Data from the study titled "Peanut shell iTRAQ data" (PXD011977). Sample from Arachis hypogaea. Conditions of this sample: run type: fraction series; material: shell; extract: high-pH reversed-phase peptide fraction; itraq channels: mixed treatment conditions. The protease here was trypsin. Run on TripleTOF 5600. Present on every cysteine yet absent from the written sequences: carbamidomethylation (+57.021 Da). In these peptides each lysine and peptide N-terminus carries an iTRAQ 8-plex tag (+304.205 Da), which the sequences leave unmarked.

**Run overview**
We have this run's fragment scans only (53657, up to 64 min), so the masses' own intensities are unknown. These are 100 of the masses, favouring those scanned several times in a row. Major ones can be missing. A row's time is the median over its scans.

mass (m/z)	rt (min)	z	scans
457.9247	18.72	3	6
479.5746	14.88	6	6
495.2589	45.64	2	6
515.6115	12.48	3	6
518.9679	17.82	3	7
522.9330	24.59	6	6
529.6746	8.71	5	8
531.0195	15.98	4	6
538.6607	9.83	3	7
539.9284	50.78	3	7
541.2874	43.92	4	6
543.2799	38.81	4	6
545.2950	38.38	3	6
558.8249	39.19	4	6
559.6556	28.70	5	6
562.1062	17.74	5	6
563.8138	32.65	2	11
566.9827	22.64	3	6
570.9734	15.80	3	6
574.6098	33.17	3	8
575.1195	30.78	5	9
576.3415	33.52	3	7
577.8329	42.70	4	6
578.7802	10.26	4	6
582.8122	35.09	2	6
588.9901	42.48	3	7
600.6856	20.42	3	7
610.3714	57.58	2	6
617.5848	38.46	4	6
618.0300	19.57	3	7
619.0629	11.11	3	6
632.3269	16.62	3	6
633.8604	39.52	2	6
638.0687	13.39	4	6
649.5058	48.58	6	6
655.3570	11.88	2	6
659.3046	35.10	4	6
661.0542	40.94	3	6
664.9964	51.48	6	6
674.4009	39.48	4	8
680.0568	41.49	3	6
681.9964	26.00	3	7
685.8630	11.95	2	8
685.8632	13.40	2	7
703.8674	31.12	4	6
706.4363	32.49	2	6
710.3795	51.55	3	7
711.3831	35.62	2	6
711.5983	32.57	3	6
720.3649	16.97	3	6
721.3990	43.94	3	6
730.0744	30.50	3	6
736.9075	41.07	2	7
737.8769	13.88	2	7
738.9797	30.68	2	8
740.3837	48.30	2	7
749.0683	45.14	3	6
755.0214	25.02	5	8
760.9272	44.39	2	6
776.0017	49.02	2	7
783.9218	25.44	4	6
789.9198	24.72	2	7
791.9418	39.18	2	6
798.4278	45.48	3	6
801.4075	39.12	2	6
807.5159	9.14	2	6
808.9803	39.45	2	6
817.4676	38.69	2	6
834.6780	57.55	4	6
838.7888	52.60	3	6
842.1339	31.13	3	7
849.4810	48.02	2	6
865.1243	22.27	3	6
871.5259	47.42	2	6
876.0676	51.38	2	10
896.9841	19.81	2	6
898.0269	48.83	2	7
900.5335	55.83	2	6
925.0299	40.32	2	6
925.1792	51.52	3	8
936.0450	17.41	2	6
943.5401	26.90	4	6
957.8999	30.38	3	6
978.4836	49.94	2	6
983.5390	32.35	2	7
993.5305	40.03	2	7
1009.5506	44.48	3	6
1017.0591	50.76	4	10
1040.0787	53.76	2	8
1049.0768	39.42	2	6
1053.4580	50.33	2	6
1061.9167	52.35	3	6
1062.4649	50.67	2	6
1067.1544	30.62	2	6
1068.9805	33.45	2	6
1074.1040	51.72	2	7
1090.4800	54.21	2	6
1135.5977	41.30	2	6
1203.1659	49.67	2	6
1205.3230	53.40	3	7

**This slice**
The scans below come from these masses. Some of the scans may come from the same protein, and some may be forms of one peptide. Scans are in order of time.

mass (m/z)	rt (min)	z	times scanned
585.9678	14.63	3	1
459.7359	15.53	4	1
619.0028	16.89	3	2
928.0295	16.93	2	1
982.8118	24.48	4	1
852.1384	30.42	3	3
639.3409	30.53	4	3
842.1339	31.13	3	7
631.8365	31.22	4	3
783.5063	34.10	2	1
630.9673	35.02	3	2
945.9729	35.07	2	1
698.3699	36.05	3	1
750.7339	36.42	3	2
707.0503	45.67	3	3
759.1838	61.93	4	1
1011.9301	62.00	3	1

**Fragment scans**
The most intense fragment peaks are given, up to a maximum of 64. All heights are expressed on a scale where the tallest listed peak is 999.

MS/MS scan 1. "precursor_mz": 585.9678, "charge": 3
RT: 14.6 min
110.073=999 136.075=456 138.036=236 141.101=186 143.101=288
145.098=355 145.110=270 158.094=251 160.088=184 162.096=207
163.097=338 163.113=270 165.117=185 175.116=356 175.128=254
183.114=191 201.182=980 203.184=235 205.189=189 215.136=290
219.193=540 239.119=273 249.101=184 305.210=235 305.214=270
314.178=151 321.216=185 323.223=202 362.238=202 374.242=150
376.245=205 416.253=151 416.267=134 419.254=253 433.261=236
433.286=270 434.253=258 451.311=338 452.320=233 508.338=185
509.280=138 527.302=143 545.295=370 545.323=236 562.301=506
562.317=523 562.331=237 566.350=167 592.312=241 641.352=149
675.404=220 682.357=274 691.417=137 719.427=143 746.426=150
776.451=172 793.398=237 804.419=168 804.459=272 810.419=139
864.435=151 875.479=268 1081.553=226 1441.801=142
Hits:
  QELEAAQHELQR, probability 98%
Fragment matches:
110.073 imm(H)
562.317 b2
545.295 y4
175.116 y1
682.357 y5
305.214 tag ion
875.479 b5
158.094 y1-NH3
793.398 y6-NH3
1081.553 y9
675.404 b3
864.435 y7-NH3
527.302 y4-H2O
810.419 y6
416.267 y3

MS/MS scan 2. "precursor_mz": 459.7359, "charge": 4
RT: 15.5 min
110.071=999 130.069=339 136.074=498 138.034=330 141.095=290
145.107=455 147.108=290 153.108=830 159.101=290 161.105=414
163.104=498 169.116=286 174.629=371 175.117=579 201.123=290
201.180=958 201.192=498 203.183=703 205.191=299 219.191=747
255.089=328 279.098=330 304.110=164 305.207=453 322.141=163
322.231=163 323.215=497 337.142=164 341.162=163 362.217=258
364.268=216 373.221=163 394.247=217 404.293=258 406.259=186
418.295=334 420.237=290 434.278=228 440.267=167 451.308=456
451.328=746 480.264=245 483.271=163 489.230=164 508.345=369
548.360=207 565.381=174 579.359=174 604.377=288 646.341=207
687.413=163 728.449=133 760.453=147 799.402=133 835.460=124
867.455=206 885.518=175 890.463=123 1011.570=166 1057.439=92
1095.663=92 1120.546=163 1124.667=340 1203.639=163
Hits: unidentified

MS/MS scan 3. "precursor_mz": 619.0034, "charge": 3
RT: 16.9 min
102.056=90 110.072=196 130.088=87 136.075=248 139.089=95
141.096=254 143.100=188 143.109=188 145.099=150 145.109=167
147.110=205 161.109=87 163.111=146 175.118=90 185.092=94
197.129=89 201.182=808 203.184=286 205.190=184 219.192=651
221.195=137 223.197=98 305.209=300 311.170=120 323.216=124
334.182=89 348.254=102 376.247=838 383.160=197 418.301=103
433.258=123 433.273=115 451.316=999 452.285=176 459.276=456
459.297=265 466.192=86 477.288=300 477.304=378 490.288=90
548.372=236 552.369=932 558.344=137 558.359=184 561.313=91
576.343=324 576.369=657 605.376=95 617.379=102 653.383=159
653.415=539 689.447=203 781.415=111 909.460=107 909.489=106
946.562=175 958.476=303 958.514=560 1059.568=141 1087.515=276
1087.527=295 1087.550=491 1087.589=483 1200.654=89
Hits:
  FSNQQPPFGPK, probability 90%
Fragment matches:
451.316 y1
548.372 y2
452.285 b1
946.562 y6
781.415 b4
909.460 b5

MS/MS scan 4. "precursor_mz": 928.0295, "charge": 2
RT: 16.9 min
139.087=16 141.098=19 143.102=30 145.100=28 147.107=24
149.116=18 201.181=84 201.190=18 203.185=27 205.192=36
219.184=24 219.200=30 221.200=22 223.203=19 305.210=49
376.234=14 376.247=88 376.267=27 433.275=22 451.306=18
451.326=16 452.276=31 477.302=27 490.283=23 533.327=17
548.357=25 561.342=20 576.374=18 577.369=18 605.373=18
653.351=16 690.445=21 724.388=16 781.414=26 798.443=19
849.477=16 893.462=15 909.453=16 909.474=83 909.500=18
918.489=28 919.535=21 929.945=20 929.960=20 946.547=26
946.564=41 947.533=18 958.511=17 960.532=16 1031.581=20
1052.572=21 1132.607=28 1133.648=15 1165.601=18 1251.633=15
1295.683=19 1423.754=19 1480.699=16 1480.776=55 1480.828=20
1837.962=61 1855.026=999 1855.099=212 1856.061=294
Same neutral mass as scan 3, in a different charge state and at about the same time. The peaks in common include scan 3's b1, b4, b5, y1 and y6.
Hits:
  FSNQQPPFGPK, probability 90%
Fragment matches:
1855.026 precursor
909.474 b5
305.210 tag ion
946.564 y6
452.276 b1
781.414 b4
451.326 y1
653.351 b3
Apparently also in the isolation window: AGGAYTLNTASAVTVR/2 at m/z 928.53, with b5 724.388, y10 1031.581, b8 1052.572, y14 1423.754, y15 1480.776

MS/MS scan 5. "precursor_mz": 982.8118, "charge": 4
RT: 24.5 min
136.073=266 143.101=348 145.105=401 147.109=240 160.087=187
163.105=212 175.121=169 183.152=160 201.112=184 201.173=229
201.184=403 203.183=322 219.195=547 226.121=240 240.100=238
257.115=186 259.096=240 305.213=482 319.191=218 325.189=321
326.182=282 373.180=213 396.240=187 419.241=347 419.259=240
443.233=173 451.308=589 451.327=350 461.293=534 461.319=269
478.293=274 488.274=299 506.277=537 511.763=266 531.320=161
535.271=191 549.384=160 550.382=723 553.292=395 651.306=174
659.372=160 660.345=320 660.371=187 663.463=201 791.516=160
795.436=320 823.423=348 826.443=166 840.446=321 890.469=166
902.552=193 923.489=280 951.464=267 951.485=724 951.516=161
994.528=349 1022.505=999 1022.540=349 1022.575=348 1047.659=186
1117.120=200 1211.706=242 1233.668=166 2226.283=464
Hits:
  NSPGYQAPLNVEQPKPQFNYQQQLVK, probability 90%
Fragment matches:
1022.505 b7
951.485 b6
550.382 y2
305.213 tag ion
2226.283 y13
994.528 a7
823.423 b5
325.189 int. PLN
840.446 y11-NH3++
488.274 b2-H2O
923.489 a6
478.293 a2
419.259 b1
663.463 y3
902.552 y5-NH3
660.371 b4
1047.659 y6
1233.668 y15-NH3++
791.516 y4

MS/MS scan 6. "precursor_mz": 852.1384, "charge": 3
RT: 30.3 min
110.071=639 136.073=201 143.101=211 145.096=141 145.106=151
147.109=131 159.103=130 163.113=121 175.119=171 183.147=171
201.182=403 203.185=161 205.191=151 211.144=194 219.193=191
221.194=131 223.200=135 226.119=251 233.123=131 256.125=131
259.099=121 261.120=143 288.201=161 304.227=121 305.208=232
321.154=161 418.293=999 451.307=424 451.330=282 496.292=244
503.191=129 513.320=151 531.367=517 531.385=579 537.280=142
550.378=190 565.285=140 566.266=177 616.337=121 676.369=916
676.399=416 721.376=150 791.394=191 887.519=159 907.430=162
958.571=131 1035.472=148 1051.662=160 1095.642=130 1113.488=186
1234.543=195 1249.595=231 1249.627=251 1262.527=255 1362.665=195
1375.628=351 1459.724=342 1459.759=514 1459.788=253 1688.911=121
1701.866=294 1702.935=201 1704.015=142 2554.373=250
Hits:
  LIPGTTAHPLLTEDDYPQIR, probability 99%
Fragment matches:
418.293 b1
676.369 y5
110.071 imm(H)
531.385 b2
1459.759 y12
2554.373 precursor
496.292 y4-NH3
305.208 tag ion
1249.595 y10
136.073 imm(Y)
1362.665 y11
791.394 y6
175.119 y1
288.201 y2
513.320 y4
721.376 y12-H2O++
1035.472 y8
256.125 int. PGT
958.571 b7
1095.642 b8

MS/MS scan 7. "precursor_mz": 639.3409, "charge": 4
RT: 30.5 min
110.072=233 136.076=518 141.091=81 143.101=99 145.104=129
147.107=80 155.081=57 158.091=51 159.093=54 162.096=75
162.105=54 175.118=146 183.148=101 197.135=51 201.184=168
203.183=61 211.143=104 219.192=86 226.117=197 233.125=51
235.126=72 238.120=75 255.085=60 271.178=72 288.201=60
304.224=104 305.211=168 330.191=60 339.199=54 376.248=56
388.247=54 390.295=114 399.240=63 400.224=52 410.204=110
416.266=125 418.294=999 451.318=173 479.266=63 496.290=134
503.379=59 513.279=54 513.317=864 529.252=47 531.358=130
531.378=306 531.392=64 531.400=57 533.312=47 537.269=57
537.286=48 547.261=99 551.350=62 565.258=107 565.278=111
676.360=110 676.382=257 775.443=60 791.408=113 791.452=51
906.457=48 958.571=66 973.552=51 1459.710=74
The same neutral mass as scan 6, at another charge and at about the same time. Recurring here: that scan's b1, b2, b7, y1, y2, y4, y5 and y6.
Hits:
  LIPGTTAHPLLTEDDYPQIR, probability 90%
Fragment matches:
418.294 b1
513.317 y4
136.076 imm(Y)
531.378 b2
676.382 y5
110.072 imm(H)
226.117 int. PQ
305.211 tag ion
175.118 y1
496.290 y4-NH3
416.266 y3
390.295 a1
791.408 y6
211.143 int. IP
183.148 int. IP-CO
271.178 y2-NH3
958.571 b7
399.240 y3-NH3
288.201 y2
503.379 a2
155.081 int. PG
339.199 int. PQI
158.091 y1-NH3

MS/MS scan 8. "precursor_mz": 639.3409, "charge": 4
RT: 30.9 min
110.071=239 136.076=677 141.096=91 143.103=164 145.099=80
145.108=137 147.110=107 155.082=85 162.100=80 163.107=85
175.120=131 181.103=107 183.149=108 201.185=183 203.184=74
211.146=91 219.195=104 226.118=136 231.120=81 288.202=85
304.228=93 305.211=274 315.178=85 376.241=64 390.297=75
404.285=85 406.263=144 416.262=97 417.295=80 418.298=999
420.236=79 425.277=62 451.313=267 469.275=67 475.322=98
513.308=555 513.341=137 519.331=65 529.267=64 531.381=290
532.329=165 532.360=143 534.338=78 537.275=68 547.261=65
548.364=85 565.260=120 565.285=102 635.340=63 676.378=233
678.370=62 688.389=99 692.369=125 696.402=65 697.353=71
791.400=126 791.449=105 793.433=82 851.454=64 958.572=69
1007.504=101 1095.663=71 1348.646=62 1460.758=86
Same precursor as scan 7 and at about the same time. Recurring here: scan 7's b2, b7, y1, y2, y3, y4, y5 and y6.
Hits:
  LIPGTTAHPLLTEDDYPQIR, probability 99%
Fragment matches:
418.298 b1
136.076 imm(Y)
513.308 y4
531.381 b2
305.211 tag ion
110.071 imm(H)
676.378 y5
226.118 int. PQ
175.120 y1
791.400 y6
183.149 int. IP-CO
416.262 y3
211.146 int. IP
288.202 y2
155.082 int. PG
390.297 a1
1095.663 b8
958.572 b7
425.277 int. PLLT

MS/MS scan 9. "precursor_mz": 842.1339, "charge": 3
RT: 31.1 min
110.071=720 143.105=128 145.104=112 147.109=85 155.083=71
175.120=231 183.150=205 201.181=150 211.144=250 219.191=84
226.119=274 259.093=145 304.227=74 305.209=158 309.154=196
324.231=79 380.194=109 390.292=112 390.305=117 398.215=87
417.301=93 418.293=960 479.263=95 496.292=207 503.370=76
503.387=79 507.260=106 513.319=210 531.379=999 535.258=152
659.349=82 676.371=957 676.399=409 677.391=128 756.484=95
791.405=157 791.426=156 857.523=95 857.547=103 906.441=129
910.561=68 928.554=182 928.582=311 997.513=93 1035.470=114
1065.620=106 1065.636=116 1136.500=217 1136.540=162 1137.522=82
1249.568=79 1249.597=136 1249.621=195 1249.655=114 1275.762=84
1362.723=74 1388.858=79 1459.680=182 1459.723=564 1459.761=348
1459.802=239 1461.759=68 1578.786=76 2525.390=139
Hits:
  LIPGATAHPLLTEDDYPQIR, probability 99%
Fragment matches:
531.379 b2
418.293 b1
676.371 y5
110.071 imm(H)
1459.761 y12
928.582 b7
226.119 int. PQ
211.144 int. IP
175.120 y1
513.319 y4
496.292 y4-NH3
183.150 int. IP-CO
1136.540 y9
791.405 y6
1249.597 y10
906.441 y7
390.305 a1
1065.636 b8
1035.470 y8
857.547 b6
756.484 b5
997.513 y18++
1275.762 b10
659.349 y5-NH3
1388.858 b11
503.387 a2
1578.786 y13-H2O
155.083 int. PG
910.561 b7-H2O

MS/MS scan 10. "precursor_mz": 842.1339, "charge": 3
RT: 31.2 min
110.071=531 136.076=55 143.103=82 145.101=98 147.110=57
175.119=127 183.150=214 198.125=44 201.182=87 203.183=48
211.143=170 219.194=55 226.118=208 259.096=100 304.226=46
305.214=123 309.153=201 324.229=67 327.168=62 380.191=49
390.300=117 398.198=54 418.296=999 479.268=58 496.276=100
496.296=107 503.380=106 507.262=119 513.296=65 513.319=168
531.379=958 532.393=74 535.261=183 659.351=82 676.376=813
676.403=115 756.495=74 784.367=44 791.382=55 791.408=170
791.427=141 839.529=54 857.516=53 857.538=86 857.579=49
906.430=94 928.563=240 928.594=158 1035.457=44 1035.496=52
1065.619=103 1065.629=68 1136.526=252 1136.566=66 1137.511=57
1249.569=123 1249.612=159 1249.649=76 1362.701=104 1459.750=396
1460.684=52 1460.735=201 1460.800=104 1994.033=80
Same precursor as scan 9 and at about the same time. Shared peaks include that scan's y4, y5, y6, y7, y8, y9, y10 and y12.
Hits:
  LIPGATAHPLLTEDDYPQIR, probability 99%
Fragment matches:
418.296 b1
531.379 b2
676.376 y5
110.071 imm(H)
1459.750 y12
1136.526 y9
928.563 b7
183.150 int. IP-CO
226.118 int. PQ
535.261 int. PGATAH
211.143 int. IP
791.408 y6
513.319 y4
1249.612 y10
175.119 y1
305.214 tag ion
390.300 a1
496.296 y4-NH3
503.380 a2
1362.701 y11
906.430 y7
857.538 b6
659.351 y5-NH3
1994.033 y18
756.495 b5
1065.629 b8
324.229 int. PLL
327.168 int. PGAT
136.076 imm(Y)
839.529 b6-H2O
198.125 int. PQ-CO
1035.457 y8

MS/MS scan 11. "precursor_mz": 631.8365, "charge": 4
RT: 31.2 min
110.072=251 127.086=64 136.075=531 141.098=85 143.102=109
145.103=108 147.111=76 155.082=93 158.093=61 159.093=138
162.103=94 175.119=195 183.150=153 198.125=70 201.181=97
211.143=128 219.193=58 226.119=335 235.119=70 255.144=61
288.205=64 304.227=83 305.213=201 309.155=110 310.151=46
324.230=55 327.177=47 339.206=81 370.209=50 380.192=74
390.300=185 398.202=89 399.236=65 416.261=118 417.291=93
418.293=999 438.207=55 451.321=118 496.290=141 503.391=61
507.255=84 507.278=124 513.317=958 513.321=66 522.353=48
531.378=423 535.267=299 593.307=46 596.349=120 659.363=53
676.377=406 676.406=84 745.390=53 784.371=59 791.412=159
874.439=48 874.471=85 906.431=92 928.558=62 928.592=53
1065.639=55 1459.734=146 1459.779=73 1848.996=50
Same neutral mass as scan 9, in a different charge state and at about the same time. Shared peaks include scan 9's b7, b8, y1, y4, y5, y6, y7 and y12.
Hits:
  LIPGATAHPLLTEDDYPQIR, probability 99%
Fragment matches:
418.293 b1
513.317 y4
136.075 imm(Y)
531.378 b2
676.377 y5
226.119 int. PQ
110.072 imm(H)
305.213 tag ion
175.119 y1
390.300 a1
791.412 y6
183.150 int. IP-CO
1459.734 y12
496.290 y4-NH3
211.143 int. IP
416.261 y3
155.082 int. PG
906.431 y7
398.202 int. PGATA
198.125 int. PQ-CO
235.119 int. HP
399.236 y3-NH3
127.086 int. PG-CO
288.205 y2
158.093 y1-NH3
503.391 a2
1065.639 b8
324.230 int. PLL
928.592 b7
659.363 y5-NH3
1848.996 b15
310.151 int. TAH

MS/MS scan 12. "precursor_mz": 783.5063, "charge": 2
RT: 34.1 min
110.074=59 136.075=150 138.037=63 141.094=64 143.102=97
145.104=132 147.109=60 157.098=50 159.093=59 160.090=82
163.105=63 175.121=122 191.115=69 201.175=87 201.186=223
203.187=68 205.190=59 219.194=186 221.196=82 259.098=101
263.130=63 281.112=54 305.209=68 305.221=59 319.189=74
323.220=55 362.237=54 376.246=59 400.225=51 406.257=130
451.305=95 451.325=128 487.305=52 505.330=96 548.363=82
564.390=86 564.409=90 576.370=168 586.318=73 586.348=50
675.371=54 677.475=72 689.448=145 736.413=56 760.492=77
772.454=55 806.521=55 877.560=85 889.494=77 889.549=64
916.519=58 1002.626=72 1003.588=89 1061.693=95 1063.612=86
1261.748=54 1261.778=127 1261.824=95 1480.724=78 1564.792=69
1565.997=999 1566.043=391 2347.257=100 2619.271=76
Hits:
  TVAIAEILK, probability 99%
Fragment matches:
576.370 b3
689.448 b4
406.257 b1
451.325 y1
505.330 b2
1061.693 y7
564.409 y2
877.560 y5
548.363 a3
760.492 b5
1002.626 b7
677.475 y3
806.521 y4

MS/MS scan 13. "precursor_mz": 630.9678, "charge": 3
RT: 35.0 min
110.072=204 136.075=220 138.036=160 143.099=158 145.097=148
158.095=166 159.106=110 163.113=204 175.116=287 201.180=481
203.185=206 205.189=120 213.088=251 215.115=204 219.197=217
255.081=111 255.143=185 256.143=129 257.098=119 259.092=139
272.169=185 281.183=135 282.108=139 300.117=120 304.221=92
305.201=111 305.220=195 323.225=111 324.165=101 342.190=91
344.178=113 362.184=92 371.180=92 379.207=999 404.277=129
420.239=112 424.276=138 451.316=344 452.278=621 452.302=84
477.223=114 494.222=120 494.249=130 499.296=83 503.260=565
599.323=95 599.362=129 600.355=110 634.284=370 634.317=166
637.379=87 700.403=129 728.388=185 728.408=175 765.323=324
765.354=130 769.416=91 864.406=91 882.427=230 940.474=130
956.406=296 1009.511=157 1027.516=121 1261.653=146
Hits:
  FFEPDSVMMGSSPR, probability 99%
Fragment matches:
452.278 b1
503.260 y5
175.116 y1
255.143 y2-NH3
272.169 y2
728.388 b3
158.095 y1-NH3
1009.511 b6-H2O
282.108 int. PDS-H2O
940.474 b5
700.403 a3
1027.516 b6
300.117 int. PDS
864.406 y8

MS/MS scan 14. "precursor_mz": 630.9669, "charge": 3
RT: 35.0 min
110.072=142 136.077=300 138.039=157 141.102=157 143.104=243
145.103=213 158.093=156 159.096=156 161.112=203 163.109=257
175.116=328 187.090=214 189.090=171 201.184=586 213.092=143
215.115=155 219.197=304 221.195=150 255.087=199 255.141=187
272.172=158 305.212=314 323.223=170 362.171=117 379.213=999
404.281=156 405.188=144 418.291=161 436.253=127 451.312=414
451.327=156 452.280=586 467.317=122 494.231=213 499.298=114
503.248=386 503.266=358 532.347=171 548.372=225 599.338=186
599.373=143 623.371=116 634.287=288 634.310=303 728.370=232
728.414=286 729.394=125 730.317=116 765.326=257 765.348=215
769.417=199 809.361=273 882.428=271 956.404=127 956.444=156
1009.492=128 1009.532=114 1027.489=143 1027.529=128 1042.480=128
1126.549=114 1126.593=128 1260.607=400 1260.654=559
The same precursor as scan 13 and at about the same time. The peaks in common include that scan's b1, y1, y2 and y5.
Hits:
  FFEPDSVMMGSSPR, probability 99%
Fragment matches:
452.280 b1
503.266 y5
175.116 y1
305.212 tag ion
634.287 y6
765.348 y7
255.141 y2-NH3
599.338 b2
272.172 y2
158.093 y1-NH3
1027.489 b6
1009.492 b6-H2O
1126.593 b7

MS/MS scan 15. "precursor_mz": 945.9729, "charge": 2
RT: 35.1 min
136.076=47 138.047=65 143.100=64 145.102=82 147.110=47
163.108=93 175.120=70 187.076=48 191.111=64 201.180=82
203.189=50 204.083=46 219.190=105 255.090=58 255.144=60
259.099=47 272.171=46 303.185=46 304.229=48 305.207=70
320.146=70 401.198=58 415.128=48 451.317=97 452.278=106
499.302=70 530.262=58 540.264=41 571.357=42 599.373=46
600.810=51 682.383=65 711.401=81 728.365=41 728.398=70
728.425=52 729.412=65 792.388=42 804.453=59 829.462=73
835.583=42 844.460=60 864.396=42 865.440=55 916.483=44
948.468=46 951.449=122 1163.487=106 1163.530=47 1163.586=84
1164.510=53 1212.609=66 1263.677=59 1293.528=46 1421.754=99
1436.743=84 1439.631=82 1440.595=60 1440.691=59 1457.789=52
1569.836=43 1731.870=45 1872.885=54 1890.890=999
The same neutral mass as scan 13, at another charge and at about the same time. The peaks in common include that scan's b1, b3, y1, y2 and y8.
Hits:
  FFEPDSVMMGSSPR, probability 90%
Fragment matches:
951.449 y9
452.278 b1
1439.631 y13
728.398 b3
175.120 y1
255.144 y2-NH3
1163.530 y11
272.171 y2
571.357 a2
864.396 y8

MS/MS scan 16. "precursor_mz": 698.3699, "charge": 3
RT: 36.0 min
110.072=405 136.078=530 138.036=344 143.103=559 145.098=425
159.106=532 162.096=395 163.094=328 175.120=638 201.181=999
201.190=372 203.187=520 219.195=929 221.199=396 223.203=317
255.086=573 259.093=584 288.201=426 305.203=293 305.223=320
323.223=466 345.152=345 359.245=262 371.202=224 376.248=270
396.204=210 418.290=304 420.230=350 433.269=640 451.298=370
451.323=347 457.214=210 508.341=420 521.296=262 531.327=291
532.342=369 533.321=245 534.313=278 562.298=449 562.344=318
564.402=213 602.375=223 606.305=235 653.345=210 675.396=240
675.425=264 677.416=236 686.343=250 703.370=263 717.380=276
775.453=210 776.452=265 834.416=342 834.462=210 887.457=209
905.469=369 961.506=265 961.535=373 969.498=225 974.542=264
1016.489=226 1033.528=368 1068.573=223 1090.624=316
Hits:
  QELTGQVQAMTQDLAR, probability 99%
Fragment matches:
433.269 b1
175.120 y1
961.535 b6
905.469 y8
1033.528 y9
834.416 y7
534.313 a2
776.452 b4
703.370 y6
359.245 y3
686.343 y6-NH3
675.396 b3
1016.489 y9-NH3
887.457 y8-H2O

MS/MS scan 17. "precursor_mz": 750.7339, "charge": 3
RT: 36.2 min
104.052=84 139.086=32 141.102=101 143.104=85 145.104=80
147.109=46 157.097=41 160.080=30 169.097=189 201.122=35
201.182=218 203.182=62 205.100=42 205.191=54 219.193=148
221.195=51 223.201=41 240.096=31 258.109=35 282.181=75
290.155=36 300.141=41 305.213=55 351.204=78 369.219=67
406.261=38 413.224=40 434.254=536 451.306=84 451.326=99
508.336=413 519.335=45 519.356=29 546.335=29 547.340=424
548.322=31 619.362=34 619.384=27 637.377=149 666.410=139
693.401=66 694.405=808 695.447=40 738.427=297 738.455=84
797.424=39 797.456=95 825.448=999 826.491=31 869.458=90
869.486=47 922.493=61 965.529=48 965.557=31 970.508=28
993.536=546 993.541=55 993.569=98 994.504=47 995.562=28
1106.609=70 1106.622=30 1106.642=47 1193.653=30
Hits:
  EIFMPALSSTMTEGK, probability 99%
Fragment matches:
825.448 b4
694.405 b3
993.536 b6
434.254 b1
547.340 b2
508.336 y2
738.427 y4
169.097 int. PA
637.377 y3
666.410 a3
141.102 int. PA-CO
451.326 y1
797.456 a4
869.458 y5
104.052 imm(M)
282.181 int. PAL
922.493 b5
305.213 tag ion
519.335 a2
406.261 a1
201.122 int. LS
619.362 y3-H2O
1106.622 b7
1193.653 b8
970.508 y6

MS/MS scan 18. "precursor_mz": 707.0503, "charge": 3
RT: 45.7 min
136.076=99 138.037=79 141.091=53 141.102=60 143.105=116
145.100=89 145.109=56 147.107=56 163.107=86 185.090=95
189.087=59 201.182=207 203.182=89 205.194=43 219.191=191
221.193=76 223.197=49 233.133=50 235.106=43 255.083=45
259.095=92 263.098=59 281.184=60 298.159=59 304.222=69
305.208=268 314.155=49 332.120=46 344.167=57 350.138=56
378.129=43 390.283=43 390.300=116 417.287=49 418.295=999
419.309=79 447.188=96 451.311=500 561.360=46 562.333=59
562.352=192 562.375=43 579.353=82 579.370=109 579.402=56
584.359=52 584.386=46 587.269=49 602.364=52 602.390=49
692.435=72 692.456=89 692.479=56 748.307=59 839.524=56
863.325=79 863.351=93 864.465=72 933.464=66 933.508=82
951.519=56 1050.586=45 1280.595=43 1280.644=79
Hits:
  IPSFDSVDDFLQK, probability 99%
Fragment matches:
418.295 b1
451.311 y1
562.352 y2-NH3
390.300 a1
579.370 y2
447.188 int. PSFD
692.456 y3
933.508 b6-H2O
1280.644 b9
864.465 b5
839.524 y4
951.519 b6
602.390 b3
561.360 y2-H2O
1050.586 b7
378.129 int. DDF

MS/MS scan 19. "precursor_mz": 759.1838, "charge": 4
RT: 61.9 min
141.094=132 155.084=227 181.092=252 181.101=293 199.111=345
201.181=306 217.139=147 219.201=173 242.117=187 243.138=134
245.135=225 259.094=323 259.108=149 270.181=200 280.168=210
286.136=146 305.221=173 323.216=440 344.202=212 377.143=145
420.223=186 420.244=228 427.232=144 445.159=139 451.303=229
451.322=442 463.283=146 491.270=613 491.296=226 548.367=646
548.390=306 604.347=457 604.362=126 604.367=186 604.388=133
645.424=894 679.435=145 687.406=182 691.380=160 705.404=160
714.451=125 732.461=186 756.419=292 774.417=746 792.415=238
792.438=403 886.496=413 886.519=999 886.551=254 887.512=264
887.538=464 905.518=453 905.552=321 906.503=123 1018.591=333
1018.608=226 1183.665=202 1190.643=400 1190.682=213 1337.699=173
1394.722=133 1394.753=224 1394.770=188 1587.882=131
Hits:
  DALTSLLGDFGVLMIPTVPGSPPK, probability 99%
Fragment matches:
886.519 y6
645.424 y3
774.417 b5-H2O
548.367 y2
491.270 b2
905.518 b6
451.322 y1
323.216 y3++
792.438 b5
1190.643 b9
887.512 b6-H2O
420.244 b1
1018.608 b7
1394.753 b11
344.202 int. VLM
270.181 int. GVL
732.461 y4
687.406 b4-H2O
1337.699 b10
705.404 b4
463.283 a2
377.143 int. GDFG
604.362 b3
714.451 y4-H2O

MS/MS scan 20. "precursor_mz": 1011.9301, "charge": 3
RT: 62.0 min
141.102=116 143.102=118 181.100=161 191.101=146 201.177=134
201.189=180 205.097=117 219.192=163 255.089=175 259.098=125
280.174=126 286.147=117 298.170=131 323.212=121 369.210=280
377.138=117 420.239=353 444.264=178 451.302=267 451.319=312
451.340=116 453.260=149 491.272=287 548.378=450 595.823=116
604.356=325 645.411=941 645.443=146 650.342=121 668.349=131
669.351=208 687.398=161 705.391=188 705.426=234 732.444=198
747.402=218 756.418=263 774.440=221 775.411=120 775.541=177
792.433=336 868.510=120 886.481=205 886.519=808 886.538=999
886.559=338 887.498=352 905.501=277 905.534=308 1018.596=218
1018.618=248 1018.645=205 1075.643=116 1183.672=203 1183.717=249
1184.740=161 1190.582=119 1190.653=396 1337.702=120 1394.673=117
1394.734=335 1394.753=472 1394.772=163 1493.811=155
The same neutral mass as scan 19, at another charge and at about the same time. The peaks in common include scan 19's b10, b11, y1, y2, y3, y3++, y4 and y6.
Hits:
  DALTSLLGDFGVLMIPTVPGSPPK, probability 99%
Fragment matches:
886.538 y6
645.411 y3
1394.753 b11
548.378 y2
1190.653 b9
420.239 b1
887.498 b6-H2O
792.433 b5
604.356 b3
451.319 y1
905.534 b6
491.272 b2
1183.717 y9
1018.618 b7
774.440 b5-H2O
732.444 y4
687.398 b4-H2O
1493.811 b12
323.212 y3++
1337.702 b10
868.510 y6-H2O
205.097 int. FG
1075.643 b8

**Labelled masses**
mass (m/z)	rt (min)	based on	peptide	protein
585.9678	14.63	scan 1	QELEAAQHELQR	Protein FLX-like 1 (A0A445CET0)
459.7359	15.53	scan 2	unassigned	-
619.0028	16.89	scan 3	FSNQQPPFGPK	Amine oxidase (A0A445ELD2)
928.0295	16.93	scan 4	FSNQQPPFGPK	Amine oxidase (A0A445ELD2)
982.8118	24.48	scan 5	NSPGYQAPLNVEQPKPQFNYQQQLVK	DNA/RNA-binding protein Alba-like domain-containing protein (A0A444ZMX2)
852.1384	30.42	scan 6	LIPGTTAHPLLTEDDYPQIR	Amine oxidase (A0A445ELD2)
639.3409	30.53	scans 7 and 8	LIPGTTAHPLLTEDDYPQIR	Amine oxidase (A0A445ELD2)
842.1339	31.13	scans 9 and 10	LIPGATAHPLLTEDDYPQIR	a variant or close relative of Amine oxidase (A0A445ELD2)
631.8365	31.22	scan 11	LIPGATAHPLLTEDDYPQIR	a variant or close relative of Amine oxidase (A0A445ELD2)
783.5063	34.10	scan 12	TVAIAEILK	DNA/RNA-binding protein Alba-like domain-containing protein (A0A444ZMX2)
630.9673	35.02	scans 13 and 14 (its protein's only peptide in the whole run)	FFEPDSVMMGSSPR	Acetyltransferase (A0A445BS63) (rests on one peptide)
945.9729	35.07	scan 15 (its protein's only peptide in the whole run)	FFEPDSVMMGSSPR	Acetyltransferase (A0A445BS63) (rests on one peptide)
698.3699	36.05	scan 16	QELTGQVQAMTQDLAR	Protein FLX-like 1 (A0A445CET0)
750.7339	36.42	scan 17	EIFMPALSSTMTEGK	Dihydrolipoamide acetyltransferase component of pyruvate dehydrogenase complex (A0A6B9VDK1)
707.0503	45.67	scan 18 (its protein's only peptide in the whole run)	IPSFDSVDDFLQK	CP-type G domain-containing protein (A0A444XU96) (rests on one peptide)
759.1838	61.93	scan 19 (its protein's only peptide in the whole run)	DALTSLLGDFGVLMIPTVPGSPPK	Amidase (A0A444XLJ1) (rests on one peptide)
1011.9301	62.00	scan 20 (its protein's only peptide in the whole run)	DALTSLLGDFGVLMIPTVPGSPPK	Amidase (A0A444XLJ1) (rests on one peptide)

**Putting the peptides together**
- Scans 1 and 16: 2 peptides of Protein FLX-like 1 (Ahy_A07g035968, A0A445CET0). These scans cover residues 106-117 and 172-187 of its 322 residues.
- Scans 3, 4, 6, 7, 8, 9, 10 and 11: 3 peptides of Amine oxidase (Ahy_A01g000871, A0A445ELD2) or of its close relatives.
- Scans 5 and 12: 2 peptides of DNA/RNA-binding protein Alba-like domain-containing protein (Ahy_B04g072291, A0A444ZMX2). These scans cover residues 60-68 and 120-145 of its 318 residues.